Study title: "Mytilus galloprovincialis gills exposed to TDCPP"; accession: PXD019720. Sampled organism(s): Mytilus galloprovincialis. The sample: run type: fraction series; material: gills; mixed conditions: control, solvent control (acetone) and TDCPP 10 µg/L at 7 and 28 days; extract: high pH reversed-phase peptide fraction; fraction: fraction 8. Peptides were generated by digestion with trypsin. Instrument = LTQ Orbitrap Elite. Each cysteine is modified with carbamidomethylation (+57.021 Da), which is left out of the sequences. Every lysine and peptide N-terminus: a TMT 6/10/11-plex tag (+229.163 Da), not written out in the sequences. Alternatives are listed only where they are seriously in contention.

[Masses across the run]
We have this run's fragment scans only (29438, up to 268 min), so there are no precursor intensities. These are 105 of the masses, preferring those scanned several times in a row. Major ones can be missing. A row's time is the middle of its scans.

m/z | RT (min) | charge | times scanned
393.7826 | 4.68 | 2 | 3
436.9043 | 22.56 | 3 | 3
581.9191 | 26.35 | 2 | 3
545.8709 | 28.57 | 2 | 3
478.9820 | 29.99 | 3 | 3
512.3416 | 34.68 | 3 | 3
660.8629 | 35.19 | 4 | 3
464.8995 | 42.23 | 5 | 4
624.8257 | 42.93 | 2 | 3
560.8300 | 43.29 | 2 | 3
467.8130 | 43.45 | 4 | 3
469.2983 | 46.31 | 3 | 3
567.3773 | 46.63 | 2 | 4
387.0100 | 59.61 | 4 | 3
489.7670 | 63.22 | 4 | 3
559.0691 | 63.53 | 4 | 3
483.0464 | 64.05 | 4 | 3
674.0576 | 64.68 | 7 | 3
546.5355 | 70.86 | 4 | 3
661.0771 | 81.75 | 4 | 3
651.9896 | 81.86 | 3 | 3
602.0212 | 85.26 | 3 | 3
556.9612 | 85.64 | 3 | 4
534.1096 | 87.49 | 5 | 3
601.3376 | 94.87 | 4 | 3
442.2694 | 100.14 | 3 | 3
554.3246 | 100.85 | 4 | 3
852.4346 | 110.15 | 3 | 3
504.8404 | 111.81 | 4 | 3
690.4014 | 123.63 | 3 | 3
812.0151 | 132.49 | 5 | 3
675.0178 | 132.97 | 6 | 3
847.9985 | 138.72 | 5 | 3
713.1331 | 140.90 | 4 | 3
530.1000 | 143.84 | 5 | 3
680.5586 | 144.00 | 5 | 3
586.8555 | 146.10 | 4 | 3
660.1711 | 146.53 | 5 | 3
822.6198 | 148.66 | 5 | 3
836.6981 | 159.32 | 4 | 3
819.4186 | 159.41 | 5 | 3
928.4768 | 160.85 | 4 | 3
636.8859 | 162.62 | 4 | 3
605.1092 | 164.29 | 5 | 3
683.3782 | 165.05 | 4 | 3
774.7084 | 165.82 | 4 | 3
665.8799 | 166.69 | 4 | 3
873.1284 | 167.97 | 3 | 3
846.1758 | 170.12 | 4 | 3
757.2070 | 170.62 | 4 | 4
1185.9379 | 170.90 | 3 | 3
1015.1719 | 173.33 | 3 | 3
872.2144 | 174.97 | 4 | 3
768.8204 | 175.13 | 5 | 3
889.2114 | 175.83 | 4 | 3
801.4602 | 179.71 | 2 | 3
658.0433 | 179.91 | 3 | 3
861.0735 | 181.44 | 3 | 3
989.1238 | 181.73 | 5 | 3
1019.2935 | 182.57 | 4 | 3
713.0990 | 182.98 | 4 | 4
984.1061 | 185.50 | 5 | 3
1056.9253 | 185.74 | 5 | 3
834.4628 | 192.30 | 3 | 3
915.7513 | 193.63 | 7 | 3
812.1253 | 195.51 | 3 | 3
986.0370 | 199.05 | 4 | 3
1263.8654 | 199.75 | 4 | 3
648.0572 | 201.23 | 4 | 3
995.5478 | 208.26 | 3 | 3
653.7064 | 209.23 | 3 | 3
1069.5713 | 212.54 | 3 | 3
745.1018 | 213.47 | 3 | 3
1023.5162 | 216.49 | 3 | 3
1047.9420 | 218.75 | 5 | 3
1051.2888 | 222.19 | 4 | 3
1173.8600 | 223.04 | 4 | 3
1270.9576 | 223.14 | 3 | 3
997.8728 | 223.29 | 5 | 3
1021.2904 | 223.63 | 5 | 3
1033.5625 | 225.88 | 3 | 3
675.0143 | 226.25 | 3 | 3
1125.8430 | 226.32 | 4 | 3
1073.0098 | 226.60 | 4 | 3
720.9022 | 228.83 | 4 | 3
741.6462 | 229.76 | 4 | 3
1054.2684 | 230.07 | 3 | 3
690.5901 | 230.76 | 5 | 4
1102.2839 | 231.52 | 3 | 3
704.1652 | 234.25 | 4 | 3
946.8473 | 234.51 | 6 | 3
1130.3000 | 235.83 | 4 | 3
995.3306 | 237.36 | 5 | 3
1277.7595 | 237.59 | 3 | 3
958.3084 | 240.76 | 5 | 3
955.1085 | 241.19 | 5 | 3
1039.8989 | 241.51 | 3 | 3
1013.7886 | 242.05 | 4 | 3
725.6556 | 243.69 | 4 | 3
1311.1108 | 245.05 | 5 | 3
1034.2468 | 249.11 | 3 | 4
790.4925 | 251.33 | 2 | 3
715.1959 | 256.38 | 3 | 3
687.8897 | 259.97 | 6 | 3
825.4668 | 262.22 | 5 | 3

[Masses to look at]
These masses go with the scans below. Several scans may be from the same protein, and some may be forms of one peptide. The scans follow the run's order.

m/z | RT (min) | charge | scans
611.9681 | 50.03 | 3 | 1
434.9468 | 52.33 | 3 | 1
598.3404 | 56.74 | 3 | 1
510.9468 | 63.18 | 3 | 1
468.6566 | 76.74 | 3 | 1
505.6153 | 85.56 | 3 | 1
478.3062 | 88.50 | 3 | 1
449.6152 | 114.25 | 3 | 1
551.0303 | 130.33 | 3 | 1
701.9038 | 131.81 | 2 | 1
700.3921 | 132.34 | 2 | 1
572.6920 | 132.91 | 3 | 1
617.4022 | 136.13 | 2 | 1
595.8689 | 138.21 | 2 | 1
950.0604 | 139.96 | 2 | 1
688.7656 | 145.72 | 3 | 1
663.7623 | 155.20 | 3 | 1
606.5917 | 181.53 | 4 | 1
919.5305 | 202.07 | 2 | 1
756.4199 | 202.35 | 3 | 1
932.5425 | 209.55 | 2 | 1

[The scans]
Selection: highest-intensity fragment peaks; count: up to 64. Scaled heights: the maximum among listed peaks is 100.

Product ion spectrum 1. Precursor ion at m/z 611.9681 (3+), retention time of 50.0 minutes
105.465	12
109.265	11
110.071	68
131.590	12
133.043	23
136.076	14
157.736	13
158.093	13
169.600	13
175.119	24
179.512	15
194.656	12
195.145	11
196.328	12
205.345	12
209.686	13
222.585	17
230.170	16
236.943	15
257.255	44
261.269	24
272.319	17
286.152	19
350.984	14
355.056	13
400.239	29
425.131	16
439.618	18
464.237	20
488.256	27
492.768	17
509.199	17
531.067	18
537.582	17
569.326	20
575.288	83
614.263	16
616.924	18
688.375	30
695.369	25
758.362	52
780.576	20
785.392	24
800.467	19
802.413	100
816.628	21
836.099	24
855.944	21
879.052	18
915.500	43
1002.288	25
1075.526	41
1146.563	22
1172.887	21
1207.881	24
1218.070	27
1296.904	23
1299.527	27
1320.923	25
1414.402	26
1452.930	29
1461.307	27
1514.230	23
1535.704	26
Candidate: SM[+15.9949]HSACLNLSANQR
Certainty: firm
Annotation:
105.465	12 <n/a>
109.265	11 <n/a>
110.071	68 <H immonium>
131.590	12 <n/a>
133.043	23 <C(cam) immonium>
136.076	14 <n/a>
157.736	13 <n/a>
158.093	13 <y1-NH3>
169.600	13 <n/a>
175.119	24 <y1>
179.512	15 <n/a>
194.656	12 <n/a>
195.145	11 <n/a>
196.328	12 <n/a>
205.345	12 <n/a>
209.686	13 <n/a>
222.585	17 <n/a>
230.170	16 <cleaved tag>
236.943	15 <n/a>
257.255	44 <n/a>
261.269	24 <n/a>
272.319	17 <n/a>
286.152	19 <y2-NH3>
350.984	14 <n/a>
355.056	13 <n/a>
400.239	29 <b2-CH4SO>
425.131	16 <n/a>
439.618	18 <n/a>
464.237	20 <b2>
488.256	27 <y4>
492.768	17 <n/a>
509.199	17 <n/a>
531.067	18 <n/a>
537.582	17 <n/a>
569.326	20 <n/a>
575.288	83 <y5>
614.263	16 <n/a>
616.924	18 <n/a>
688.375	30 <y6>
695.369	25 <b5-CH4SO>
758.362	52 <n/a>
780.576	20 <n/a>
785.392	24 <y7-NH3>
800.467	19 <n/a>
802.413	100 <y7>
816.628	21 <n/a>
836.099	24 <n/a>
855.944	21 <n/a>
879.052	18 <n/a>
915.500	43 <y8>
1002.288	25 <n/a>
1075.526	41 <y9>
1146.563	22 <y10>
1172.887	21 <n/a>
1207.881	24 <n/a>
1218.070	27 <n/a>
1296.904	23 <n/a>
1299.527	27 <n/a>
1320.923	25 <n/a>
1414.402	26 <n/a>
1452.930	29 <n/a>
1461.307	27 <n/a>
1514.230	23 <n/a>
1535.704	26 <n/a>

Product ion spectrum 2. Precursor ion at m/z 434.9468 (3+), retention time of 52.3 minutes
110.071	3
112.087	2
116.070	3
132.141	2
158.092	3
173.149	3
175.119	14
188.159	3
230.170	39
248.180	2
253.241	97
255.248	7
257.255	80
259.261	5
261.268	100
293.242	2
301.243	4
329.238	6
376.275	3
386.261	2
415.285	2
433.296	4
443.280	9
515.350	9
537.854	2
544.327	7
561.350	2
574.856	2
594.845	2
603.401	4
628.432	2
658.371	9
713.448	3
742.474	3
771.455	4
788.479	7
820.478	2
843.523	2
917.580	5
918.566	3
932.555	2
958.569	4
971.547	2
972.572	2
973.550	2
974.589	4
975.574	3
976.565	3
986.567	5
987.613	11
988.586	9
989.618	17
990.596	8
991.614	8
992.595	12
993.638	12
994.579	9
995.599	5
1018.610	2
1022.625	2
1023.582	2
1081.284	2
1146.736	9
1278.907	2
Candidate: VNTNLKR
Certainty: good
Annotation:
110.071	3 <n/a>
112.087	2 <R-NH3 immonium>
116.070	3 <n/a>
132.141	2 <n/a>
158.092	3 <y1-NH3>
173.149	3 <n/a>
175.119	14 <y1>
188.159	3 <n/a>
230.170	39 <cleaved tag>
248.180	2 <n/a>
253.241	97 <n/a>
255.248	7 <n/a>
257.255	80 <n/a>
259.261	5 <n/a>
261.268	100 <n/a>
293.242	2 <n/a>
301.243	4 <a1>
329.238	6 <b1>
376.275	3 <n/a>
386.261	2 <n/a>
415.285	2 <a2>
433.296	4 <n/a>
443.280	9 <b2>
515.350	9 <y2-NH3>
537.854	2 <n/a>
544.327	7 <b3>
561.350	2 <n/a>
574.856	2 <n/a>
594.845	2 <n/a>
603.401	4 <n/a>
628.432	2 <y3-NH3>
658.371	9 <b4>
713.448	3 <n/a>
742.474	3 <y4-NH3>
771.455	4 <b5>
788.479	7 <n/a>
820.478	2 <n/a>
843.523	2 <y5-NH3>
917.580	5 <n/a>
918.566	3 <n/a>
932.555	2 <n/a>
958.569	4 <n/a>
971.547	2 <n/a>
972.572	2 <n/a>
973.550	2 <n/a>
974.589	4 <y6>
975.574	3 <n/a>
976.565	3 <n/a>
986.567	5 <n/a>
987.613	11 <n/a>
988.586	9 <n/a>
989.618	17 <n/a>
990.596	8 <n/a>
991.614	8 <n/a>
992.595	12 <n/a>
993.638	12 <n/a>
994.579	9 <n/a>
995.599	5 <n/a>
1018.610	2 <n/a>
1022.625	2 <n/a>
1023.582	2 <n/a>
1081.284	2 <n/a>
1146.736	9 <n/a>
1278.907	2 <n/a>

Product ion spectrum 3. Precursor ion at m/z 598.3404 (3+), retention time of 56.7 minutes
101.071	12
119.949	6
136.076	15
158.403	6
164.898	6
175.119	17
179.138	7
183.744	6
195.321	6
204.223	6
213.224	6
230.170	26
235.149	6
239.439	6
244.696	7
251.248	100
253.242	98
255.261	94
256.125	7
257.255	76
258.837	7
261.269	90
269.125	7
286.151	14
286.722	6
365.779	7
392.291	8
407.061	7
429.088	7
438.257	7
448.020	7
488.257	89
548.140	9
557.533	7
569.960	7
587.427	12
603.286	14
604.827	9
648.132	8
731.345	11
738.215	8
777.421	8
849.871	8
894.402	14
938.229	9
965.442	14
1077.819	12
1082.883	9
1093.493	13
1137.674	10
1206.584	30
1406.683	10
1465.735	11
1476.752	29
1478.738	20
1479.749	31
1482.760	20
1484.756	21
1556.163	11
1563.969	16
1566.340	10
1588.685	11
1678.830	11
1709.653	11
Candidate: KLQAYQDGQQR
Certainty: firm
Annotation:
101.071	12 <Q immonium>
119.949	6 <n/a>
136.076	15 <Y immonium>
158.403	6 <n/a>
164.898	6 <n/a>
175.119	17 <y1>
179.138	7 <n/a>
183.744	6 <n/a>
195.321	6 <n/a>
204.223	6 <n/a>
213.224	6 <n/a>
230.170	26 <cleaved tag>
235.149	6 <n/a>
239.439	6 <n/a>
244.696	7 <n/a>
251.248	100 <n/a>
253.242	98 <n/a>
255.261	94 <n/a>
256.125	7 <n/a>
257.255	76 <n/a>
258.837	7 <n/a>
261.269	90 <n/a>
269.125	7 <n/a>
286.151	14 <y2-NH3>
286.722	6 <n/a>
365.779	7 <n/a>
392.291	8 <n/a>
407.061	7 <n/a>
429.088	7 <n/a>
438.257	7 <n/a>
448.020	7 <n/a>
488.257	89 <y4>
548.140	9 <n/a>
557.533	7 <n/a>
569.960	7 <n/a>
587.427	12 <b1>
603.286	14 <y5>
604.827	9 <n/a>
648.132	8 <n/a>
731.345	11 <y6>
738.215	8 <n/a>
777.421	8 <n/a>
849.871	8 <n/a>
894.402	14 <y7>
938.229	9 <n/a>
965.442	14 <y8>
1077.819	12 <n/a>
1082.883	9 <n/a>
1093.493	13 <y9>
1137.674	10 <n/a>
1206.584	30 <y10>
1406.683	10 <n/a>
1465.735	11 <n/a>
1476.752	29 <n/a>
1478.738	20 <n/a>
1479.749	31 <n/a>
1482.760	20 <n/a>
1484.756	21 <n/a>
1556.163	11 <n/a>
1563.969	16 <n/a>
1566.340	10 <n/a>
1588.685	11 <n/a>
1678.830	11 <n/a>
1709.653	11 <n/a>

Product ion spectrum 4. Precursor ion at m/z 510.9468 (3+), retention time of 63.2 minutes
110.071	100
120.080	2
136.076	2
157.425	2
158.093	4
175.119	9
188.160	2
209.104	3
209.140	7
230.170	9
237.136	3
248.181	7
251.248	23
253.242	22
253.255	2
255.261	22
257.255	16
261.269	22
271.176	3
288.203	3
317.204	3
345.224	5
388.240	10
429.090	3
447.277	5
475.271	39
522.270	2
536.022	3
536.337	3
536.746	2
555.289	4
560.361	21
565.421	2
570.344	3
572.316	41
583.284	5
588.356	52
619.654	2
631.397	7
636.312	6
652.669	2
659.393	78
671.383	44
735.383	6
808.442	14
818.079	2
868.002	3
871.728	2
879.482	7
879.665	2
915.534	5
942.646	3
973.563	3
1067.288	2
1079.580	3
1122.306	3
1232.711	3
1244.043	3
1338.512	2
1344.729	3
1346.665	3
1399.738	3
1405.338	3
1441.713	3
Candidate: SASLAHVNSM[+15.9949]LR
Certainty: firm
Annotation:
110.071	100 <H immonium>
120.080	2 <n/a>
136.076	2 <n/a>
157.425	2 <n/a>
158.093	4 <y1-NH3>
175.119	9 <y1>
188.160	2 <n/a>
209.104	3 <internal-AH>
209.140	7 <internal-HV-CO>
230.170	9 <cleaved tag>
237.136	3 <internal-HV>
248.181	7 <n/a>
251.248	23 <n/a>
253.242	22 <n/a>
253.255	2 <n/a>
255.261	22 <n/a>
257.255	16 <n/a>
261.269	22 <n/a>
271.176	3 <y2-NH3>
288.203	3 <y2>
317.204	3 <b1>
345.224	5 <n/a>
388.240	10 <b2>
429.090	3 <n/a>
447.277	5 <a3>
475.271	39 <b3>
522.270	2 <y4>
536.022	3 <n/a>
536.337	3 <n/a>
536.746	2 <n/a>
555.289	4 <n/a>
560.361	21 <a4>
565.421	2 <n/a>
570.344	3 <b4-H2O>
572.316	41 <y5-CH4SO>
583.284	5 <n/a>
588.356	52 <b4>
619.654	2 <n/a>
631.397	7 <a5>
636.312	6 <y5>
652.669	2 <n/a>
659.393	78 <b5>
671.383	44 <y6-CH4SO>
735.383	6 <y6>
808.442	14 <y7-CH4SO>
818.079	2 <n/a>
868.002	3 <n/a>
871.728	2 <n/a>
879.482	7 <y8-CH4SO>
879.665	2 <n/a>
915.534	5 <n/a>
942.646	3 <n/a>
973.563	3 <n/a>
1067.288	2 <n/a>
1079.580	3 <n/a>
1122.306	3 <n/a>
1232.711	3 <n/a>
1244.043	3 <n/a>
1338.512	2 <n/a>
1344.729	3 <n/a>
1346.665	3 <n/a>
1399.738	3 <n/a>
1405.338	3 <n/a>
1441.713	3 <n/a>

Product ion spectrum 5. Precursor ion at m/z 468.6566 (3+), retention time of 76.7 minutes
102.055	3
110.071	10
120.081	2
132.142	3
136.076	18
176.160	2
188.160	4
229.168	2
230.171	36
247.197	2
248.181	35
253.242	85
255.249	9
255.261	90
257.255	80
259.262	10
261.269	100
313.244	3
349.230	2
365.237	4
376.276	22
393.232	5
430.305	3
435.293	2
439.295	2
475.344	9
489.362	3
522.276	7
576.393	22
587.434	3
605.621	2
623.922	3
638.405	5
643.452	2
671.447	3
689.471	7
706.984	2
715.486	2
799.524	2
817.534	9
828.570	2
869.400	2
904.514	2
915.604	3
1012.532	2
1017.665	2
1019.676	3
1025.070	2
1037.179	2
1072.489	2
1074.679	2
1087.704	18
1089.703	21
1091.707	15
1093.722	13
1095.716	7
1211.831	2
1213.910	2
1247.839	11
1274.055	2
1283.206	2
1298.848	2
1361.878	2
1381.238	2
Candidate: GKALSLK
Certainty: tentative
Other candidates: KGALSLK - speculative
The order of two neighbouring residues is in doubt.
Annotation (first sequence):
102.055	3 <n/a>
110.071	10 <n/a>
120.081	2 <n/a>
132.142	3 <n/a>
136.076	18 <n/a>
176.160	2 <n/a>
188.160	4 <n/a>
229.168	2 <n/a>
230.171	36 <cleaved tag>
247.197	2 <n/a>
248.181	35 <n/a>
253.242	85 <n/a>
255.249	9 <n/a>
255.261	90 <n/a>
257.255	80 <n/a>
259.262	10 <n/a>
261.269	100 <n/a>
313.244	3 <n/a>
349.230	2 <n/a>
365.237	4 <n/a>
376.276	22 <y1>
393.232	5 <n/a>
430.305	3 <n/a>
435.293	2 <n/a>
439.295	2 <n/a>
475.344	9 <n/a>
489.362	3 <y2>
522.276	7 <n/a>
576.393	22 <y3>
587.434	3 <n/a>
605.621	2 <n/a>
623.922	3 <n/a>
638.405	5 <n/a>
643.452	2 <n/a>
671.447	3 <n/a>
689.471	7 <y4>
706.984	2 <n/a>
715.486	2 <b3>
799.524	2 <n/a>
817.534	9 <n/a>
828.570	2 <b4>
869.400	2 <n/a>
904.514	2 <n/a>
915.604	3 <b5>
1012.532	2 <n/a>
1017.665	2 <n/a>
1019.676	3 <n/a>
1025.070	2 <n/a>
1037.179	2 <n/a>
1072.489	2 <n/a>
1074.679	2 <n/a>
1087.704	18 <n/a>
1089.703	21 <n/a>
1091.707	15 <n/a>
1093.722	13 <n/a>
1095.716	7 <n/a>
1211.831	2 <n/a>
1213.910	2 <n/a>
1247.839	11 <n/a>
1274.055	2 <n/a>
1283.206	2 <n/a>
1298.848	2 <n/a>
1361.878	2 <n/a>
1381.238	2 <n/a>

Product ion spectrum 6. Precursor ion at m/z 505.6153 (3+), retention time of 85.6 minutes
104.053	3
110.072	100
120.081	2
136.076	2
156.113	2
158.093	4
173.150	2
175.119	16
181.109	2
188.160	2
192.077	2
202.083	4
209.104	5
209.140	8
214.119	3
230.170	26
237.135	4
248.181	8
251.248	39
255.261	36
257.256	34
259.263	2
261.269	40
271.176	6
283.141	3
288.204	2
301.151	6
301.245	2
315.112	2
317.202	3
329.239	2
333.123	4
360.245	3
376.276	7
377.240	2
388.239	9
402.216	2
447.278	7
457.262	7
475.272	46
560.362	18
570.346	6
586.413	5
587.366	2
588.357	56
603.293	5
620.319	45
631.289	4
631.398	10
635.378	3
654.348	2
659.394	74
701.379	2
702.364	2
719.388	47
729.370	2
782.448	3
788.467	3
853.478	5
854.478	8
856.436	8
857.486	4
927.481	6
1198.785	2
Relative to scan 4, this peptide measures about 15.99 Da lighter. Shared peaks include that scan's b1, b2, b3, b4, b5, y1 and y2. Moved by the same mass: that scan's y5 to 620.319, y6 to 719.388.
Candidate: SASLAHVNSMLR
Certainty: firm
Annotation:
104.053	3 <M immonium>
110.072	100 <H immonium>
120.081	2 <n/a>
136.076	2 <n/a>
156.113	2 <n/a>
158.093	4 <y1-NH3>
173.150	2 <n/a>
175.119	16 <y1>
181.109	2 <internal-AH-CO>
188.160	2 <n/a>
192.077	2 <n/a>
202.083	4 <internal-NS>
209.104	5 <internal-AH>
209.140	8 <internal-HV-CO>
214.119	3 <internal-VN>
230.170	26 <cleaved tag>
237.135	4 <internal-HV>
248.181	8 <n/a>
251.248	39 <n/a>
255.261	36 <n/a>
257.256	34 <n/a>
259.263	2 <n/a>
261.269	40 <n/a>
271.176	6 <y2-NH3>
283.141	3 <internal-VNS-H2O>
288.204	2 <y2>
301.151	6 <internal-VNS>
301.245	2 <n/a>
315.112	2 <internal-NSM-H2O>
317.202	3 <b1>
329.239	2 <n/a>
333.123	4 <internal-NSM>
360.245	3 <a2>
376.276	7 <n/a>
377.240	2 <n/a>
388.239	9 <b2>
402.216	2 <y3-NH3>
447.278	7 <a3>
457.262	7 <b3-H2O>
475.272	46 <b3>
560.362	18 <a4>
570.346	6 <b4-H2O>
586.413	5 <n/a>
587.366	2 <n/a>
588.357	56 <b4>
603.293	5 <y5-NH3>
620.319	45 <y5>
631.289	4 <n/a>
631.398	10 <a5>
635.378	3 <n/a>
654.348	2 <n/a>
659.394	74 <b5>
701.379	2 <y6-H2O>
702.364	2 <y6-NH3>
719.388	47 <y6>
729.370	2 <n/a>
782.448	3 <n/a>
788.467	3 <n/a>
853.478	5 <n/a>
854.478	8 <n/a>
856.436	8 <n/a>
857.486	4 <n/a>
927.481	6 <y8>
1198.785	2 <n/a>

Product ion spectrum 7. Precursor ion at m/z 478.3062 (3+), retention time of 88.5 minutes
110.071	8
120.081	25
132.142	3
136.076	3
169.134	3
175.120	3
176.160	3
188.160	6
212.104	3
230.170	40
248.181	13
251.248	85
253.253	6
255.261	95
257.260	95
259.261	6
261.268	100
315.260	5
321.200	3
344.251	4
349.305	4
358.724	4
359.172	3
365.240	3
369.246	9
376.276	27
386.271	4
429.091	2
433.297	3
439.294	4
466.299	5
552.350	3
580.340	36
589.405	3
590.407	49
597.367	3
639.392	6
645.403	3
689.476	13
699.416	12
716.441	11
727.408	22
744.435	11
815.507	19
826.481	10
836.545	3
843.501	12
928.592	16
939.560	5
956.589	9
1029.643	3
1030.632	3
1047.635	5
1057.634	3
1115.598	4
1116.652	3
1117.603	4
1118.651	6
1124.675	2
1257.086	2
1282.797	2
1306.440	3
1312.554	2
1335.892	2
Candidate: RPNFVITK
Certainty: firm
Annotation:
110.071	8 <n/a>
120.081	25 <F immonium>
132.142	3 <n/a>
136.076	3 <n/a>
169.134	3 <n/a>
175.120	3 <n/a>
176.160	3 <n/a>
188.160	6 <n/a>
212.104	3 <n/a>
230.170	40 <cleaved tag>
248.181	13 <n/a>
251.248	85 <n/a>
253.253	6 <n/a>
255.261	95 <n/a>
257.260	95 <n/a>
259.261	6 <n/a>
261.268	100 <n/a>
315.260	5 <n/a>
321.200	3 <n/a>
344.251	4 <n/a>
349.305	4 <n/a>
358.724	4 <n/a>
359.172	3 <internal-PNF>
365.240	3 <n/a>
369.246	9 <n/a>
376.276	27 <y1>
386.271	4 <b1>
429.091	2 <n/a>
433.297	3 <n/a>
439.294	4 <n/a>
466.299	5 <b2-NH3>
552.350	3 <n/a>
580.340	36 <b3-NH3>
589.405	3 <n/a>
590.407	49 <y3>
597.367	3 <b3>
639.392	6 <n/a>
645.403	3 <n/a>
689.476	13 <y4>
699.416	12 <n/a>
716.441	11 <a4>
727.408	22 <b4-NH3>
744.435	11 <b4>
815.507	19 <a5>
826.481	10 <b5-NH3>
836.545	3 <y5>
843.501	12 <b5>
928.592	16 <a6>
939.560	5 <b6-NH3>
956.589	9 <b6>
1029.643	3 <a7>
1030.632	3 <n/a>
1047.635	5 <y7>
1057.634	3 <b7>
1115.598	4 <n/a>
1116.652	3 <n/a>
1117.603	4 <n/a>
1118.651	6 <n/a>
1124.675	2 <n/a>
1257.086	2 <n/a>
1282.797	2 <n/a>
1306.440	3 <n/a>
1312.554	2 <n/a>
1335.892	2 <n/a>

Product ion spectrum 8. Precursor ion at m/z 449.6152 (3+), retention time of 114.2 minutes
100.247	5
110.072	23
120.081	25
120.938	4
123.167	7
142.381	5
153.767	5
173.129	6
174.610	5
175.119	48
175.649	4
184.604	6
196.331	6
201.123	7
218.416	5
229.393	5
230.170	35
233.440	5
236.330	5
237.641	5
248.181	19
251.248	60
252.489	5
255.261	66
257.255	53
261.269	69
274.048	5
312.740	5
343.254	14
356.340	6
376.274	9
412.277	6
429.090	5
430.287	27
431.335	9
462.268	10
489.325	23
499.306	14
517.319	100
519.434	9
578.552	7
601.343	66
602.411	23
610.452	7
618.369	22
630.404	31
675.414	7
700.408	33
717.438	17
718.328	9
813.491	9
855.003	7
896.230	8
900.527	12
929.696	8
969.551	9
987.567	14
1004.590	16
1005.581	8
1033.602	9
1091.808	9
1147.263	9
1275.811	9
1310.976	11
Candidate: LSSIVSSLRR
Certainty: firm
Annotation:
100.247	5 <n/a>
110.072	23 <n/a>
120.081	25 <n/a>
120.938	4 <n/a>
123.167	7 <n/a>
142.381	5 <n/a>
153.767	5 <n/a>
173.129	6 <internal-SI-CO>
174.610	5 <n/a>
175.119	48 <y1>
175.649	4 <n/a>
184.604	6 <n/a>
196.331	6 <n/a>
201.123	7 <internal-SI>
218.416	5 <n/a>
229.393	5 <n/a>
230.170	35 <cleaved tag>
233.440	5 <n/a>
236.330	5 <n/a>
237.641	5 <n/a>
248.181	19 <n/a>
251.248	60 <n/a>
252.489	5 <n/a>
255.261	66 <n/a>
257.255	53 <n/a>
261.269	69 <n/a>
274.048	5 <n/a>
312.740	5 <n/a>
343.254	14 <b1>
356.340	6 <n/a>
376.274	9 <n/a>
412.277	6 <b2-H2O>
429.090	5 <n/a>
430.287	27 <b2>
431.335	9 <n/a>
462.268	10 <n/a>
489.325	23 <a3>
499.306	14 <b3-H2O>
517.319	100 <b3>
519.434	9 <n/a>
578.552	7 <n/a>
601.343	66 <y5-NH3>
602.411	23 <a4>
610.452	7 <n/a>
618.369	22 <y5>
630.404	31 <b4>
675.414	7 <n/a>
700.408	33 <y6-NH3>
717.438	17 <y6>
718.328	9 <n/a>
813.491	9 <y7-NH3>
855.003	7 <n/a>
896.230	8 <n/a>
900.527	12 <y8-NH3>
929.696	8 <n/a>
969.551	9 <n/a>
987.567	14 <y9-NH3>
1004.590	16 <y9>
1005.581	8 <n/a>
1033.602	9 <n/a>
1091.808	9 <n/a>
1147.263	9 <n/a>
1275.811	9 <n/a>
1310.976	11 <n/a>

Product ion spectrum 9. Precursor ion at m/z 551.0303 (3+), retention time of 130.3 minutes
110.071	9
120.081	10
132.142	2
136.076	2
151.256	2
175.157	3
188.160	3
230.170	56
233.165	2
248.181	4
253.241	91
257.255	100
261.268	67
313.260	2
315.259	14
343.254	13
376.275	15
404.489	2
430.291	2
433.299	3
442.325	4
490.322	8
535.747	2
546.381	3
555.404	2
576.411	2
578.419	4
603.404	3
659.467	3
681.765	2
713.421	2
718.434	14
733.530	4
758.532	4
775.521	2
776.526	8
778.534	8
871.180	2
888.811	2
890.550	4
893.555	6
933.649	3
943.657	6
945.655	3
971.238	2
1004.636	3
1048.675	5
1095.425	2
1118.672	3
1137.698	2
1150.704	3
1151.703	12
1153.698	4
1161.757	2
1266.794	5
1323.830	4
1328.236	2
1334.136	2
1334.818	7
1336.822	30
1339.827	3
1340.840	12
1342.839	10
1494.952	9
Candidate: IFIDSIKK
Certainty: good
Annotation:
110.071	9 <n/a>
120.081	10 <F immonium>
132.142	2 <n/a>
136.076	2 <n/a>
151.256	2 <n/a>
175.157	3 <n/a>
188.160	3 <n/a>
230.170	56 <cleaved tag>
233.165	2 <n/a>
248.181	4 <n/a>
253.241	91 <n/a>
257.255	100 <n/a>
261.268	67 <n/a>
313.260	2 <n/a>
315.259	14 <a1>
343.254	13 <b1>
376.275	15 <y1>
404.489	2 <n/a>
430.291	2 <n/a>
433.299	3 <n/a>
442.325	4 <n/a>
490.322	8 <b2>
535.747	2 <n/a>
546.381	3 <n/a>
555.404	2 <n/a>
576.411	2 <n/a>
578.419	4 <n/a>
603.404	3 <b3>
659.467	3 <n/a>
681.765	2 <n/a>
713.421	2 <n/a>
718.434	14 <b4>
733.530	4 <y2>
758.532	4 <n/a>
775.521	2 <n/a>
776.526	8 <n/a>
778.534	8 <n/a>
871.180	2 <n/a>
888.811	2 <n/a>
890.550	4 <n/a>
893.555	6 <n/a>
933.649	3 <y4>
943.657	6 <n/a>
945.655	3 <n/a>
971.238	2 <n/a>
1004.636	3 <n/a>
1048.675	5 <y5>
1095.425	2 <n/a>
1118.672	3 <n/a>
1137.698	2 <n/a>
1150.704	3 <n/a>
1151.703	12 <n/a>
1153.698	4 <n/a>
1161.757	2 <y6>
1266.794	5 <n/a>
1323.830	4 <n/a>
1328.236	2 <n/a>
1334.136	2 <n/a>
1334.818	7 <n/a>
1336.822	30 <n/a>
1339.827	3 <n/a>
1340.840	12 <n/a>
1342.839	10 <n/a>
1494.952	9 <n/a>

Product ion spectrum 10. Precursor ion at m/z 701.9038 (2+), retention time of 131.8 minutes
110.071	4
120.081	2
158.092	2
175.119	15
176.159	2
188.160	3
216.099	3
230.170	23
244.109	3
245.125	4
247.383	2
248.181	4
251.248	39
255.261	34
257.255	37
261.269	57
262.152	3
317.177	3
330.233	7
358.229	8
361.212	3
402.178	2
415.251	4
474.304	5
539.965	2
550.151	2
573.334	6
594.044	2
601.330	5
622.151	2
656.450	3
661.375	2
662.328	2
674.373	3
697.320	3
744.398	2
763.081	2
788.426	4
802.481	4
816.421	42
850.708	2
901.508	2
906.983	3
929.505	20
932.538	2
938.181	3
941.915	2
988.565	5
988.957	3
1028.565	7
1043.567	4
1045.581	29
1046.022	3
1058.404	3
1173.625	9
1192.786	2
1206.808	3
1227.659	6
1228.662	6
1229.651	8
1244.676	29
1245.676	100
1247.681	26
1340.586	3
Candidate: QGWTNIVLSR
Certainty: firm
Annotation:
110.071	4 <n/a>
120.081	2 <n/a>
158.092	2 <y1-NH3>
175.119	15 <y1>
176.159	2 <n/a>
188.160	3 <n/a>
216.099	3 <n/a>
230.170	23 <cleaved tag>
244.109	3 <n/a>
245.125	4 <y2-NH3>
247.383	2 <n/a>
248.181	4 <n/a>
251.248	39 <n/a>
255.261	34 <n/a>
257.255	37 <n/a>
261.269	57 <n/a>
262.152	3 <y2>
317.177	3 <n/a>
330.233	7 <a1>
358.229	8 <b1>
361.212	3 <n/a>
402.178	2 <internal-WTN>
415.251	4 <b2>
474.304	5 <y4>
539.965	2 <n/a>
550.151	2 <n/a>
573.334	6 <a3>
594.044	2 <n/a>
601.330	5 <b3>
622.151	2 <n/a>
656.450	3 <n/a>
661.375	2 <n/a>
662.328	2 <n/a>
674.373	3 <n/a>
697.320	3 <n/a>
744.398	2 <n/a>
763.081	2 <n/a>
788.426	4 <a5>
802.481	4 <y7>
816.421	42 <b5>
850.708	2 <n/a>
901.508	2 <a6>
906.983	3 <n/a>
929.505	20 <b6>
932.538	2 <n/a>
938.181	3 <n/a>
941.915	2 <n/a>
988.565	5 <y8>
988.957	3 <n/a>
1028.565	7 <b7>
1043.567	4 <n/a>
1045.581	29 <y9>
1046.022	3 <n/a>
1058.404	3 <n/a>
1173.625	9 <n/a>
1192.786	2 <n/a>
1206.808	3 <n/a>
1227.659	6 <n/a>
1228.662	6 <n/a>
1229.651	8 <n/a>
1244.676	29 <n/a>
1245.676	100 <n/a>
1247.681	26 <n/a>
1340.586	3 <n/a>

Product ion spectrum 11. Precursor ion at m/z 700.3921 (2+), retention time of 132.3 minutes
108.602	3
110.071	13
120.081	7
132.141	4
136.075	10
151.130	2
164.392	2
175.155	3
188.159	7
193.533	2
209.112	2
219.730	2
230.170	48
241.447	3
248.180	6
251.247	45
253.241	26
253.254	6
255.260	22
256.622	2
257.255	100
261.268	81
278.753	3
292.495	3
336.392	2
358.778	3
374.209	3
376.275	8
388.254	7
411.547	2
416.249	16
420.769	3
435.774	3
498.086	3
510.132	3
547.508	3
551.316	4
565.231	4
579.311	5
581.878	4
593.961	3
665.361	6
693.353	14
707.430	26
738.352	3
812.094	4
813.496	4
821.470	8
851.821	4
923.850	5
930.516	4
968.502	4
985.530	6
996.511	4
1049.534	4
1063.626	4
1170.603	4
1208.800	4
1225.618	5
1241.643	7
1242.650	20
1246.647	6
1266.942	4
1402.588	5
Candidate: unassigned

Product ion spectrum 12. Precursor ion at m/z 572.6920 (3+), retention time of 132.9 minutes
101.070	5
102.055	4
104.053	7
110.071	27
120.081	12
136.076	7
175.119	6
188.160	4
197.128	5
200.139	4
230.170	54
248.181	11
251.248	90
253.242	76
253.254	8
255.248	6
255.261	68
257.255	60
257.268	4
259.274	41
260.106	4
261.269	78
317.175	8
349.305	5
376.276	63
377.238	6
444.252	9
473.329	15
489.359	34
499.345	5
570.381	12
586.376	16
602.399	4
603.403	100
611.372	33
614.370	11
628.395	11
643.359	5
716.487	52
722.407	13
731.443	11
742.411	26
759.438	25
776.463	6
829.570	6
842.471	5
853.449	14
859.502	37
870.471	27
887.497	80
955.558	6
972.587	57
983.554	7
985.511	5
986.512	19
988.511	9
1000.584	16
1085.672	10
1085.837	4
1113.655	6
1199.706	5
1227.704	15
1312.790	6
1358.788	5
Candidate: RLEMQIINLK
Certainty: firm
Annotation:
101.070	5 <Q immonium>
102.055	4 <E immonium>
104.053	7 <M immonium>
110.071	27 <n/a>
120.081	12 <n/a>
136.076	7 <n/a>
175.119	6 <n/a>
188.160	4 <n/a>
197.128	5 <n/a>
200.139	4 <n/a>
230.170	54 <cleaved tag>
248.181	11 <n/a>
251.248	90 <n/a>
253.242	76 <n/a>
253.254	8 <n/a>
255.248	6 <n/a>
255.261	68 <n/a>
257.255	60 <n/a>
257.268	4 <n/a>
259.274	41 <n/a>
260.106	4 <n/a>
261.269	78 <n/a>
317.175	8 <n/a>
349.305	5 <n/a>
376.276	63 <y1>
377.238	6 <n/a>
444.252	9 <b5(2+)>
473.329	15 <n/a>
489.359	34 <y2>
499.345	5 <n/a>
570.381	12 <n/a>
586.376	16 <y3-NH3>
602.399	4 <n/a>
603.403	100 <y3>
611.372	33 <b3-NH3>
614.370	11 <n/a>
628.395	11 <b3>
643.359	5 <n/a>
716.487	52 <y4>
722.407	13 <n/a>
731.443	11 <a4>
742.411	26 <b4-NH3>
759.438	25 <b4>
776.463	6 <n/a>
829.570	6 <y5>
842.471	5 <n/a>
853.449	14 <n/a>
859.502	37 <a5>
870.471	27 <b5-NH3>
887.497	80 <b5>
955.558	6 <n/a>
972.587	57 <a6>
983.554	7 <b6-NH3>
985.511	5 <n/a>
986.512	19 <n/a>
988.511	9 <n/a>
1000.584	16 <b6>
1085.672	10 <a7>
1085.837	4 <n/a>
1113.655	6 <b7>
1199.706	5 <y8-H2O>
1227.704	15 <b8>
1312.790	6 <y9-H2O>
1358.788	5 <n/a>

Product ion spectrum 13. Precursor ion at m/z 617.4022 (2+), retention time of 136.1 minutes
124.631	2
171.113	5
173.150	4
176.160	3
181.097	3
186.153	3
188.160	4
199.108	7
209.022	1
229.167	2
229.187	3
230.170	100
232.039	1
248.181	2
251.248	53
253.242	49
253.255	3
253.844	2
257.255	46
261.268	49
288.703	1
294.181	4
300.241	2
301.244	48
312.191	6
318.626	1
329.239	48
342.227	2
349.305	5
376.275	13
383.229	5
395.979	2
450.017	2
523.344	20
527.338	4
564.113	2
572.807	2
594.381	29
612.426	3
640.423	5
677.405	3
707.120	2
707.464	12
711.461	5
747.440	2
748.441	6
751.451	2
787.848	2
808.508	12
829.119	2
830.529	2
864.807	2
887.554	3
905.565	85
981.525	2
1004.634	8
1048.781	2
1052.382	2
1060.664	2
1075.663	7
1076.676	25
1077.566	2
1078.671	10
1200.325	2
Candidate: VPTLAFK
Certainty: firm
Annotation:
124.631	2 <n/a>
171.113	5 <n/a>
173.150	4 <n/a>
176.160	3 <n/a>
181.097	3 <n/a>
186.153	3 <n/a>
188.160	4 <n/a>
199.108	7 <n/a>
209.022	1 <n/a>
229.167	2 <n/a>
229.187	3 <n/a>
230.170	100 <cleaved tag>
232.039	1 <n/a>
248.181	2 <n/a>
251.248	53 <n/a>
253.242	49 <n/a>
253.255	3 <n/a>
253.844	2 <n/a>
257.255	46 <n/a>
261.268	49 <n/a>
288.703	1 <n/a>
294.181	4 <internal-PTL-H2O>
300.241	2 <n/a>
301.244	48 <a1>
312.191	6 <internal-PTL>
318.626	1 <n/a>
329.239	48 <b1>
342.227	2 <n/a>
349.305	5 <n/a>
376.275	13 <y1>
383.229	5 <internal-PTLA>
395.979	2 <n/a>
450.017	2 <n/a>
523.344	20 <y2>
527.338	4 <b3>
564.113	2 <n/a>
572.807	2 <n/a>
594.381	29 <y3>
612.426	3 <a4>
640.423	5 <b4>
677.405	3 <n/a>
707.120	2 <n/a>
707.464	12 <y4>
711.461	5 <b5>
747.440	2 <n/a>
748.441	6 <n/a>
751.451	2 <n/a>
787.848	2 <n/a>
808.508	12 <y5>
829.119	2 <n/a>
830.529	2 <n/a>
864.807	2 <n/a>
887.554	3 <y6-H2O>
905.565	85 <y6>
981.525	2 <n/a>
1004.634	8 <n/a>
1048.781	2 <n/a>
1052.382	2 <n/a>
1060.664	2 <n/a>
1075.663	7 <n/a>
1076.676	25 <n/a>
1077.566	2 <n/a>
1078.671	10 <n/a>
1200.325	2 <n/a>

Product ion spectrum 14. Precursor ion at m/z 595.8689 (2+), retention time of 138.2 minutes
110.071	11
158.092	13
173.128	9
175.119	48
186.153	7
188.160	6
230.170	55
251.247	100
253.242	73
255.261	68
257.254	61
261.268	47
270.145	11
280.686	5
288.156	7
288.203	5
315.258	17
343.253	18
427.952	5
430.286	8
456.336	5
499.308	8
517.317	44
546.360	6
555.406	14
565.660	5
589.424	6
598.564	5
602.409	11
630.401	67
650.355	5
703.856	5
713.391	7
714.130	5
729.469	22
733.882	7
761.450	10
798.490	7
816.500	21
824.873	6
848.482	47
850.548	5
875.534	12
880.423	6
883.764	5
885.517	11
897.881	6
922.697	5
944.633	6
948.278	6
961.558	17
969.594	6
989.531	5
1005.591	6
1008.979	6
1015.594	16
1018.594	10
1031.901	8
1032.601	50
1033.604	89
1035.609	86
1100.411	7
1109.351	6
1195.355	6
Compared with scan 8, this peptide measures about 156.10 Da lighter. Shared peaks include that scan's b1, b2, b3, b4 and y1. Shifted by that mass: scan 8's y9 to 848.482 (y8 here).
Candidate: LSSIVSSLR
Certainty: firm
Annotation:
110.071	11 <n/a>
158.092	13 <y1-NH3>
173.128	9 <n/a>
175.119	48 <y1>
186.153	7 <n/a>
188.160	6 <n/a>
230.170	55 <cleaved tag>
251.247	100 <n/a>
253.242	73 <n/a>
255.261	68 <n/a>
257.254	61 <n/a>
261.268	47 <n/a>
270.145	11 <internal-SSI-H2O>
280.686	5 <n/a>
288.156	7 <internal-SSI>
288.203	5 <y2>
315.258	17 <a1>
343.253	18 <b1>
427.952	5 <n/a>
430.286	8 <b2>
456.336	5 <n/a>
499.308	8 <b3-H2O>
517.317	44 <b3>
546.360	6 <n/a>
555.406	14 <n/a>
565.660	5 <n/a>
589.424	6 <n/a>
598.564	5 <n/a>
602.409	11 <a4>
630.401	67 <b4>
650.355	5 <n/a>
703.856	5 <n/a>
713.391	7 <n/a>
714.130	5 <n/a>
729.469	22 <b5>
733.882	7 <n/a>
761.450	10 <y7>
798.490	7 <b6-H2O>
816.500	21 <b6>
824.873	6 <n/a>
848.482	47 <y8>
850.548	5 <n/a>
875.534	12 <n/a>
880.423	6 <n/a>
883.764	5 <n/a>
885.517	11 <b7-H2O>
897.881	6 <n/a>
922.697	5 <n/a>
944.633	6 <n/a>
948.278	6 <n/a>
961.558	17 <n/a>
969.594	6 <n/a>
989.531	5 <n/a>
1005.591	6 <n/a>
1008.979	6 <n/a>
1015.594	16 <n/a>
1018.594	10 <n/a>
1031.901	8 <n/a>
1032.601	50 <n/a>
1033.604	89 <n/a>
1035.609	86 <n/a>
1100.411	7 <n/a>
1109.351	6 <n/a>
1195.355	6 <n/a>

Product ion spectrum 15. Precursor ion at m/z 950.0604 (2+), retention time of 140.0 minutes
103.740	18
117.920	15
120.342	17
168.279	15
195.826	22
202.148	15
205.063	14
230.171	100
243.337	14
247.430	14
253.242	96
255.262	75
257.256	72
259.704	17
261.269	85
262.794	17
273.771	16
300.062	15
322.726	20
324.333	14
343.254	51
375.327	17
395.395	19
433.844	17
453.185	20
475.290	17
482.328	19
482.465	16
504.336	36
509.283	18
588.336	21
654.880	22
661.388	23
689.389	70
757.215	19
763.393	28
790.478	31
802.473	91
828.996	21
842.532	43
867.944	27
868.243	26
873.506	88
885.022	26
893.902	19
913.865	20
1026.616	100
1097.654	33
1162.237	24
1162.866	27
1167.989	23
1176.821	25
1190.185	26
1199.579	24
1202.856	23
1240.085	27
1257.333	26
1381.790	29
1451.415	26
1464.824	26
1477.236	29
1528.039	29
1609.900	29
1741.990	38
Candidate: LMNTLAPSPQLQK
Certainty: firm
Annotation:
103.740	18 <n/a>
117.920	15 <n/a>
120.342	17 <n/a>
168.279	15 <n/a>
195.826	22 <n/a>
202.148	15 <n/a>
205.063	14 <n/a>
230.171	100 <cleaved tag>
243.337	14 <n/a>
247.430	14 <n/a>
253.242	96 <n/a>
255.262	75 <n/a>
257.256	72 <n/a>
259.704	17 <n/a>
261.269	85 <n/a>
262.794	17 <n/a>
273.771	16 <n/a>
300.062	15 <n/a>
322.726	20 <n/a>
324.333	14 <n/a>
343.254	51 <b1>
375.327	17 <n/a>
395.395	19 <n/a>
433.844	17 <n/a>
453.185	20 <n/a>
475.290	17 <n/a>
482.328	19 <n/a>
482.465	16 <n/a>
504.336	36 <y2>
509.283	18 <n/a>
588.336	21 <b3>
654.880	22 <n/a>
661.388	23 <a4>
689.389	70 <b4>
757.215	19 <n/a>
763.393	28 <n/a>
790.478	31 <n/a>
802.473	91 <b5>
828.996	21 <n/a>
842.532	43 <y5>
867.944	27 <n/a>
868.243	26 <n/a>
873.506	88 <b6>
885.022	26 <n/a>
893.902	19 <n/a>
913.865	20 <n/a>
1026.616	100 <y7>
1097.654	33 <y8>
1162.237	24 <n/a>
1162.866	27 <n/a>
1167.989	23 <n/a>
1176.821	25 <n/a>
1190.185	26 <n/a>
1199.579	24 <n/a>
1202.856	23 <n/a>
1240.085	27 <n/a>
1257.333	26 <n/a>
1381.790	29 <n/a>
1451.415	26 <n/a>
1464.824	26 <n/a>
1477.236	29 <n/a>
1528.039	29 <n/a>
1609.900	29 <n/a>
1741.990	38 <n/a>

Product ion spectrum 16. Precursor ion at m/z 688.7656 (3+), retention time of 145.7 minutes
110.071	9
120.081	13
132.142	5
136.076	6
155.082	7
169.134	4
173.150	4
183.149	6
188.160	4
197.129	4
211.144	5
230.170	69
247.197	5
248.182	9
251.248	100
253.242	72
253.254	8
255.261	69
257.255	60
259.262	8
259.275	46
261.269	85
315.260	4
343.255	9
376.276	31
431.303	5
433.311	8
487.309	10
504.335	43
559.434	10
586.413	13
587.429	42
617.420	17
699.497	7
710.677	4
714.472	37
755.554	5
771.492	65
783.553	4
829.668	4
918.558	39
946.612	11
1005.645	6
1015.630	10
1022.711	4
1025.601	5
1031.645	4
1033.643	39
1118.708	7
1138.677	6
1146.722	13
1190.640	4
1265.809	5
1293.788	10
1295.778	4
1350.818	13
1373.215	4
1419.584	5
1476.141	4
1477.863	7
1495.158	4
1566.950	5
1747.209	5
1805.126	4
Candidate: KPVYSIFGPLQK
Certainty: firm
Annotation:
110.071	9 <n/a>
120.081	13 <F immonium>
132.142	5 <n/a>
136.076	6 <Y immonium>
155.082	7 <n/a>
169.134	4 <n/a>
173.150	4 <n/a>
183.149	6 <n/a>
188.160	4 <n/a>
197.129	4 <n/a>
211.144	5 <n/a>
230.170	69 <cleaved tag>
247.197	5 <n/a>
248.182	9 <n/a>
251.248	100 <n/a>
253.242	72 <n/a>
253.254	8 <n/a>
255.261	69 <n/a>
257.255	60 <n/a>
259.262	8 <n/a>
259.275	46 <n/a>
261.269	85 <n/a>
315.260	4 <n/a>
343.255	9 <n/a>
376.276	31 <y1>
431.303	5 <n/a>
433.311	8 <n/a>
487.309	10 <y2-NH3>
504.335	43 <y2>
559.434	10 <a1>
586.413	13 <n/a>
587.429	42 <b1>
617.420	17 <y3>
699.497	7 <n/a>
710.677	4 <n/a>
714.472	37 <y4>
755.554	5 <a3>
771.492	65 <y5>
783.553	4 <b3>
829.668	4 <n/a>
918.558	39 <y6>
946.612	11 <b4>
1005.645	6 <a5>
1015.630	10 <b5-H2O>
1022.711	4 <n/a>
1025.601	5 <n/a>
1031.645	4 <y7>
1033.643	39 <b5>
1118.708	7 <n/a>
1138.677	6 <n/a>
1146.722	13 <b6>
1190.640	4 <n/a>
1265.809	5 <a7>
1293.788	10 <b7>
1295.778	4 <n/a>
1350.818	13 <b8>
1373.215	4 <n/a>
1419.584	5 <n/a>
1476.141	4 <n/a>
1477.863	7 <y11>
1495.158	4 <n/a>
1566.950	5 <n/a>
1747.209	5 <n/a>
1805.126	4 <n/a>

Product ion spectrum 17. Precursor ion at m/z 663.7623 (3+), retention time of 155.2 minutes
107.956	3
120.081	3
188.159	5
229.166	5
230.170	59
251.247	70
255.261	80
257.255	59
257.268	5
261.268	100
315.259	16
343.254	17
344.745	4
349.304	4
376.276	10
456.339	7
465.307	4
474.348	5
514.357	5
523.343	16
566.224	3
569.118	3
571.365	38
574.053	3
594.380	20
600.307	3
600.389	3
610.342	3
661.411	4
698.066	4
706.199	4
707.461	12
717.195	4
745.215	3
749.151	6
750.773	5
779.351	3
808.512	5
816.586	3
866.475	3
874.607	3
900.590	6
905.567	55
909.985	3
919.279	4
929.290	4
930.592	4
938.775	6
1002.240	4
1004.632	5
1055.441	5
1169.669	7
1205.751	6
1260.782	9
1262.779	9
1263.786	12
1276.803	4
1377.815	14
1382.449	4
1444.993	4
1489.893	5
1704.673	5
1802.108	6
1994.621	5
Relative to scan 13, the neutral mass is about 755.48 Da heavier. The peaks in common include that scan's y1, y2, y3, y4, y5 and y6.
Candidate: IIN[+0.9840]GKVPTLAFK
Certainty: good
Annotation:
107.956	3 <n/a>
120.081	3 <F immonium>
188.159	5 <n/a>
229.166	5 <n/a>
230.170	59 <cleaved tag>
251.247	70 <n/a>
255.261	80 <n/a>
257.255	59 <n/a>
257.268	5 <n/a>
261.268	100 <n/a>
315.259	16 <a1>
343.254	17 <b1>
344.745	4 <n/a>
349.304	4 <n/a>
376.276	10 <y1>
456.339	7 <b2>
465.307	4 <n/a>
474.348	5 <n/a>
514.357	5 <internal-GKV>
523.343	16 <y2>
566.224	3 <n/a>
569.118	3 <n/a>
571.365	38 <b3>
574.053	3 <n/a>
594.380	20 <y3>
600.307	3 <n/a>
600.389	3 <n/a>
610.342	3 <n/a>
661.411	4 <n/a>
698.066	4 <n/a>
706.199	4 <n/a>
707.461	12 <y4>
717.195	4 <n/a>
745.215	3 <n/a>
749.151	6 <n/a>
750.773	5 <n/a>
779.351	3 <n/a>
808.512	5 <y5>
816.586	3 <n/a>
866.475	3 <n/a>
874.607	3 <n/a>
900.590	6 <n/a>
905.567	55 <y6>
909.985	3 <n/a>
919.279	4 <n/a>
929.290	4 <n/a>
930.592	4 <n/a>
938.775	6 <n/a>
1002.240	4 <n/a>
1004.632	5 <y7>
1055.441	5 <n/a>
1169.669	7 <n/a>
1205.751	6 <n/a>
1260.782	9 <n/a>
1262.779	9 <n/a>
1263.786	12 <n/a>
1276.803	4 <n/a>
1377.815	14 <n/a>
1382.449	4 <n/a>
1444.993	4 <n/a>
1489.893	5 <n/a>
1704.673	5 <n/a>
1802.108	6 <n/a>
1994.621	5 <n/a>

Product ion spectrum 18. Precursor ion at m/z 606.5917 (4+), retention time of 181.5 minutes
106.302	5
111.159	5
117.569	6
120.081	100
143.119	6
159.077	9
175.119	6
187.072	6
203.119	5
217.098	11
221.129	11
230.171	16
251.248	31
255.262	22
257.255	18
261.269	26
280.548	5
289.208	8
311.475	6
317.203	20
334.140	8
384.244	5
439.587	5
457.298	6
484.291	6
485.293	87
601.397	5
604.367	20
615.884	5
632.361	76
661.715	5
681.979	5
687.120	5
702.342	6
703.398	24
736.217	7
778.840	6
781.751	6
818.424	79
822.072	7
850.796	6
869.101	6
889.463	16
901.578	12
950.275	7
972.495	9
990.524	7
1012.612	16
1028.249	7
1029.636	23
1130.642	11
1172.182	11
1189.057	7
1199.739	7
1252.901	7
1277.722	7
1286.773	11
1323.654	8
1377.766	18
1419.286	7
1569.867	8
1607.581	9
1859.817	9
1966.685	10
Candidate: SPAFADATFSAVQAALNKR
Certainty: firm
Annotation:
106.302	5 <n/a>
111.159	5 <n/a>
117.569	6 <n/a>
120.081	100 <F immonium>
143.119	6 <n/a>
159.077	9 <internal-SA>
175.119	6 <y1>
187.072	6 <internal-AD>
203.119	5 <n/a>
217.098	11 <n/a>
221.129	11 <n/a>
230.171	16 <cleaved tag>
251.248	31 <n/a>
255.262	22 <n/a>
257.255	18 <n/a>
261.269	26 <n/a>
280.548	5 <n/a>
289.208	8 <a1>
311.475	6 <n/a>
317.203	20 <b1>
334.140	8 <internal-FAD>
384.244	5 <n/a>
439.587	5 <n/a>
457.298	6 <a3>
484.291	6 <n/a>
485.293	87 <b3>
601.397	5 <n/a>
604.367	20 <a4>
615.884	5 <n/a>
632.361	76 <b4>
661.715	5 <n/a>
681.979	5 <n/a>
687.120	5 <n/a>
702.342	6 <n/a>
703.398	24 <b5>
736.217	7 <n/a>
778.840	6 <n/a>
781.751	6 <n/a>
818.424	79 <b6>
822.072	7 <n/a>
850.796	6 <n/a>
869.101	6 <n/a>
889.463	16 <b7>
901.578	12 <y6>
950.275	7 <n/a>
972.495	9 <b8-H2O>
990.524	7 <n/a>
1012.612	16 <y7-NH3>
1028.249	7 <n/a>
1029.636	23 <y7>
1130.642	11 <n/a>
1172.182	11 <n/a>
1189.057	7 <n/a>
1199.739	7 <y9>
1252.901	7 <n/a>
1277.722	7 <n/a>
1286.773	11 <y10>
1323.654	8 <n/a>
1377.766	18 <n/a>
1419.286	7 <n/a>
1569.867	8 <n/a>
1607.581	9 <n/a>
1859.817	9 <n/a>
1966.685	10 <n/a>

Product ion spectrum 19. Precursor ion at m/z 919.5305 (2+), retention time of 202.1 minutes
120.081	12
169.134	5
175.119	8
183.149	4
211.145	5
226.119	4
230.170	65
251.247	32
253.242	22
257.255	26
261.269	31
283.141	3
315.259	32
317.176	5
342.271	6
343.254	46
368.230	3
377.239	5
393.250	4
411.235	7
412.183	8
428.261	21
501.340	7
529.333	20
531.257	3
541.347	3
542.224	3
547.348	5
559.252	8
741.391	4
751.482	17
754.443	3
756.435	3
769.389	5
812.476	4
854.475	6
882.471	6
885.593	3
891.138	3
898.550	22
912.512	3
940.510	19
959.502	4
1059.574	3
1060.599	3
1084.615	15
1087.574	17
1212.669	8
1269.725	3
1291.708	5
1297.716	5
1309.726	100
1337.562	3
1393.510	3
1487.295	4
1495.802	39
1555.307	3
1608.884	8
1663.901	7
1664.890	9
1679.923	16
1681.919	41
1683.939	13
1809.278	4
Candidate: IWPQGEFPLIPVGR
Certainty: firm
Annotation:
120.081	12 <F immonium>
169.134	5 <n/a>
175.119	8 <y1>
183.149	4 <internal-PL-CO>
211.145	5 <internal-PL>
226.119	4 <internal-PQ>
230.170	65 <cleaved tag>
251.247	32 <n/a>
253.242	22 <n/a>
257.255	26 <n/a>
261.269	31 <n/a>
283.141	3 <internal-PQG>
315.259	32 <a1>
317.176	5 <n/a>
342.271	6 <n/a>
343.254	46 <b1>
368.230	3 <n/a>
377.239	5 <n/a>
393.250	4 <n/a>
411.235	7 <y4-NH3>
412.183	8 <internal-PQGE>
428.261	21 <y4>
501.340	7 <a2>
529.333	20 <b2>
531.257	3 <n/a>
541.347	3 <y5>
542.224	3 <n/a>
547.348	5 <n/a>
559.252	8 <internal-PQGEF>
741.391	4 <n/a>
751.482	17 <y7>
754.443	3 <b4>
756.435	3 <n/a>
769.389	5 <n/a>
812.476	4 <n/a>
854.475	6 <n/a>
882.471	6 <n/a>
885.593	3 <n/a>
891.138	3 <n/a>
898.550	22 <y8>
912.512	3 <a6>
940.510	19 <b6>
959.502	4 <n/a>
1059.574	3 <n/a>
1060.599	3 <n/a>
1084.615	15 <y10>
1087.574	17 <b7>
1212.669	8 <y11>
1269.725	3 <a9>
1291.708	5 <y12-H2O>
1297.716	5 <b9>
1309.726	100 <y12>
1337.562	3 <n/a>
1393.510	3 <n/a>
1487.295	4 <n/a>
1495.802	39 <y13>
1555.307	3 <n/a>
1608.884	8 <n/a>
1663.901	7 <n/a>
1664.890	9 <n/a>
1679.923	16 <n/a>
1681.919	41 <n/a>
1683.939	13 <n/a>
1809.278	4 <n/a>

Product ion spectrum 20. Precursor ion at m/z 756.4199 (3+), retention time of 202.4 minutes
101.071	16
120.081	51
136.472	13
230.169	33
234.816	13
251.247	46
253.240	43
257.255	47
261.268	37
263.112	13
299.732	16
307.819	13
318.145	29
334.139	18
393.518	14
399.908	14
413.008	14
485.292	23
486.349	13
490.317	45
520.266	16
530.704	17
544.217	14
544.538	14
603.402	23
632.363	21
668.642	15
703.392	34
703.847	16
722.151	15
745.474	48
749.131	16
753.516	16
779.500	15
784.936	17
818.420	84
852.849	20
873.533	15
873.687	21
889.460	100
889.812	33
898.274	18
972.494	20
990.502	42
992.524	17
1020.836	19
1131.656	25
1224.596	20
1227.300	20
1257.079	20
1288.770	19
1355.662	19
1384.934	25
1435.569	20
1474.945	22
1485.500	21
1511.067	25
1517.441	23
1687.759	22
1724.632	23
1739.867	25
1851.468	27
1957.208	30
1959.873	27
Against scan 18, this peptide measures about 156.10 Da lighter. The peaks in common include that scan's b3, b4, b5, b6 and b7. Moved by the same mass: scan 18's y6 to 745.474 (y5 here), y7 to 873.533 (y6 here).
Candidate: SPAFADATFSAVQAALNK
Certainty: firm
Annotation:
101.071	16 <Q immonium>
120.081	51 <F immonium>
136.472	13 <n/a>
230.169	33 <cleaved tag>
234.816	13 <n/a>
251.247	46 <n/a>
253.240	43 <n/a>
257.255	47 <n/a>
261.268	37 <n/a>
263.112	13 <n/a>
299.732	16 <n/a>
307.819	13 <n/a>
318.145	29 <n/a>
334.139	18 <internal-FAD>
393.518	14 <n/a>
399.908	14 <n/a>
413.008	14 <n/a>
485.292	23 <b3>
486.349	13 <n/a>
490.317	45 <y2>
520.266	16 <n/a>
530.704	17 <n/a>
544.217	14 <n/a>
544.538	14 <n/a>
603.402	23 <y3>
632.363	21 <b4>
668.642	15 <n/a>
703.392	34 <b5>
703.847	16 <n/a>
722.151	15 <n/a>
745.474	48 <y5>
749.131	16 <n/a>
753.516	16 <n/a>
779.500	15 <n/a>
784.936	17 <n/a>
818.420	84 <b6>
852.849	20 <n/a>
873.533	15 <y6>
873.687	21 <n/a>
889.460	100 <b7>
889.812	33 <n/a>
898.274	18 <n/a>
972.494	20 <b8-H2O>
990.502	42 <b8>
992.524	17 <n/a>
1020.836	19 <n/a>
1131.656	25 <n/a>
1224.596	20 <b10>
1227.300	20 <n/a>
1257.079	20 <n/a>
1288.770	19 <n/a>
1355.662	19 <n/a>
1384.934	25 <n/a>
1435.569	20 <n/a>
1474.945	22 <n/a>
1485.500	21 <n/a>
1511.067	25 <n/a>
1517.441	23 <n/a>
1687.759	22 <n/a>
1724.632	23 <n/a>
1739.867	25 <n/a>
1851.468	27 <n/a>
1957.208	30 <n/a>
1959.873	27 <n/a>

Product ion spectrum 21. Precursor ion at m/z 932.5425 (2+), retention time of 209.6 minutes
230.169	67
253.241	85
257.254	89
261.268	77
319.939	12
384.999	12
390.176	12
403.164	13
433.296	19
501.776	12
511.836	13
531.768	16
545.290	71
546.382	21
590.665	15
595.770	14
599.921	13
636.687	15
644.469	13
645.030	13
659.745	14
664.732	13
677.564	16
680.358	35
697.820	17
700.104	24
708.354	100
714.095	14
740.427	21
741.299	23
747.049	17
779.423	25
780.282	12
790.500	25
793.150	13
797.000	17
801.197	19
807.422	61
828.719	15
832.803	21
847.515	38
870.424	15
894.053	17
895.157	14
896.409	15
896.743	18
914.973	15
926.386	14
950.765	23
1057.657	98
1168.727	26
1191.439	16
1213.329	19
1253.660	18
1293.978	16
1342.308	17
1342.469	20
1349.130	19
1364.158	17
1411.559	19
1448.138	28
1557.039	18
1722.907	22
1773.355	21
Candidate: WEYVPLGPFLGK
Certainty: firm
Annotation:
230.169	67 <cleaved tag>
253.241	85 <n/a>
257.254	89 <n/a>
261.268	77 <n/a>
319.939	12 <n/a>
384.999	12 <n/a>
390.176	12 <n/a>
403.164	13 <n/a>
433.296	19 <y2>
501.776	12 <n/a>
511.836	13 <n/a>
531.768	16 <n/a>
545.290	71 <b2>
546.382	21 <y3>
590.665	15 <n/a>
595.770	14 <n/a>
599.921	13 <n/a>
636.687	15 <n/a>
644.469	13 <n/a>
645.030	13 <n/a>
659.745	14 <n/a>
664.732	13 <n/a>
677.564	16 <n/a>
680.358	35 <a3>
697.820	17 <n/a>
700.104	24 <n/a>
708.354	100 <b3>
714.095	14 <n/a>
740.427	21 <n/a>
741.299	23 <n/a>
747.049	17 <n/a>
779.423	25 <a4>
780.282	12 <n/a>
790.500	25 <y5>
793.150	13 <n/a>
797.000	17 <n/a>
801.197	19 <n/a>
807.422	61 <b4>
828.719	15 <n/a>
832.803	21 <n/a>
847.515	38 <y6>
870.424	15 <n/a>
894.053	17 <n/a>
895.157	14 <n/a>
896.409	15 <n/a>
896.743	18 <n/a>
914.973	15 <n/a>
926.386	14 <n/a>
950.765	23 <n/a>
1057.657	98 <y8>
1168.727	26 <n/a>
1191.439	16 <n/a>
1213.329	19 <n/a>
1253.660	18 <n/a>
1293.978	16 <n/a>
1342.308	17 <n/a>
1342.469	20 <n/a>
1349.130	19 <n/a>
1364.158	17 <n/a>
1411.559	19 <n/a>
1448.138	28 <n/a>
1557.039	18 <n/a>
1722.907	22 <n/a>
1773.355	21 <n/a>

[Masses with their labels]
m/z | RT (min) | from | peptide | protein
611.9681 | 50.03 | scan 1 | SM[+15.9949]HSACLNLSANQR | Rootletin (A0A8B6DTX0)
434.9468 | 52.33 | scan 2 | VNTNLKR | Rootletin (A0A8B6DTX0)
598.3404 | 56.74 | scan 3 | KLQAYQDGQQR | Rootletin (A0A8B6DTX0)
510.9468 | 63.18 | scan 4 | SASLAHVNSM[+15.9949]LR | Rootletin (A0A8B6DTX0)
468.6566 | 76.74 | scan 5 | GKALSLK (only a guess) | Laminin G domain-containing protein (A0A8B6CD52), if the peptide is right
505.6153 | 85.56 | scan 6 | SASLAHVNSMLR | Rootletin (A0A8B6DTX0)
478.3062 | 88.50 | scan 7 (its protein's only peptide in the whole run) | RPNFVITK | Troponin T, fast skeletal muscle (A0A8B6H8S1) (rests on one peptide)
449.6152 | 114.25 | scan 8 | LSSIVSSLRR | Rootletin (A0A8B6DTX0)
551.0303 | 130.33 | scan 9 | IFIDSIKK | Laminin G domain-containing protein (A0A8B6CD52)
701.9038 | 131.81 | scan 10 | QGWTNIVLSR | Laminin G domain-containing protein (A0A8B6CD52)
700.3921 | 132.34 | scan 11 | unknown | -
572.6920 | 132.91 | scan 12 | RLEMQIINLK | Rootletin (A0A8B6DTX0)
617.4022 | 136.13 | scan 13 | VPTLAFK | Transgelin (A0A8B6CWL2)
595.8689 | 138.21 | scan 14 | LSSIVSSLR | Rootletin (A0A8B6DTX0)
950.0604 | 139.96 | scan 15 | LMNTLAPSPQLQK | Transgelin (A0A8B6CWL2)
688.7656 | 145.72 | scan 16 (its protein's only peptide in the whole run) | KPVYSIFGPLQK | Uncharacterized protein (A0A8B6E081) (rests on one peptide)
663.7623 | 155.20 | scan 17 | IIN[+0.9840]GKVPTLAFK | Transgelin (A0A8B6CWL2)
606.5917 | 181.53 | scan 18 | SPAFADATFSAVQAALNKR | Rootletin (A0A8B6DTX0)
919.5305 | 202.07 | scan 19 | IWPQGEFPLIPVGR | Catalase (A0A8B6BJ32)
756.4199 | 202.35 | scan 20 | SPAFADATFSAVQAALNK | Rootletin (A0A8B6DTX0)
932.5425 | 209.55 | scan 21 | WEYVPLGPFLGK | Fumarylacetoacetase (A0A8B6HBA9)

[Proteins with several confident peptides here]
- Scans 1, 2, 3, 4, 6, 8, 12, 14, 18 and 20: 9 peptides of Rootletin (MGAL_10B030738, A0A8B6DTX0). These scans cover residues 182-192, 267-278, 372-385, 552-570, 604-613, 899-905 and 1472-1481 of its 1630 residues.
- Scans 9 and 10: 2 peptides of Laminin G domain-containing protein (MGAL_10B092396A, A0A8B6CD52). These scans cover residues 107-114 and 173-182 of its 352 residues. Scan 5 may belong here too.
- Scans 13, 15 and 17: 3 peptides of Transgelin (MGAL_10B074503, A0A8B6CWL2). These scans cover residues 64-88 of its 193 residues.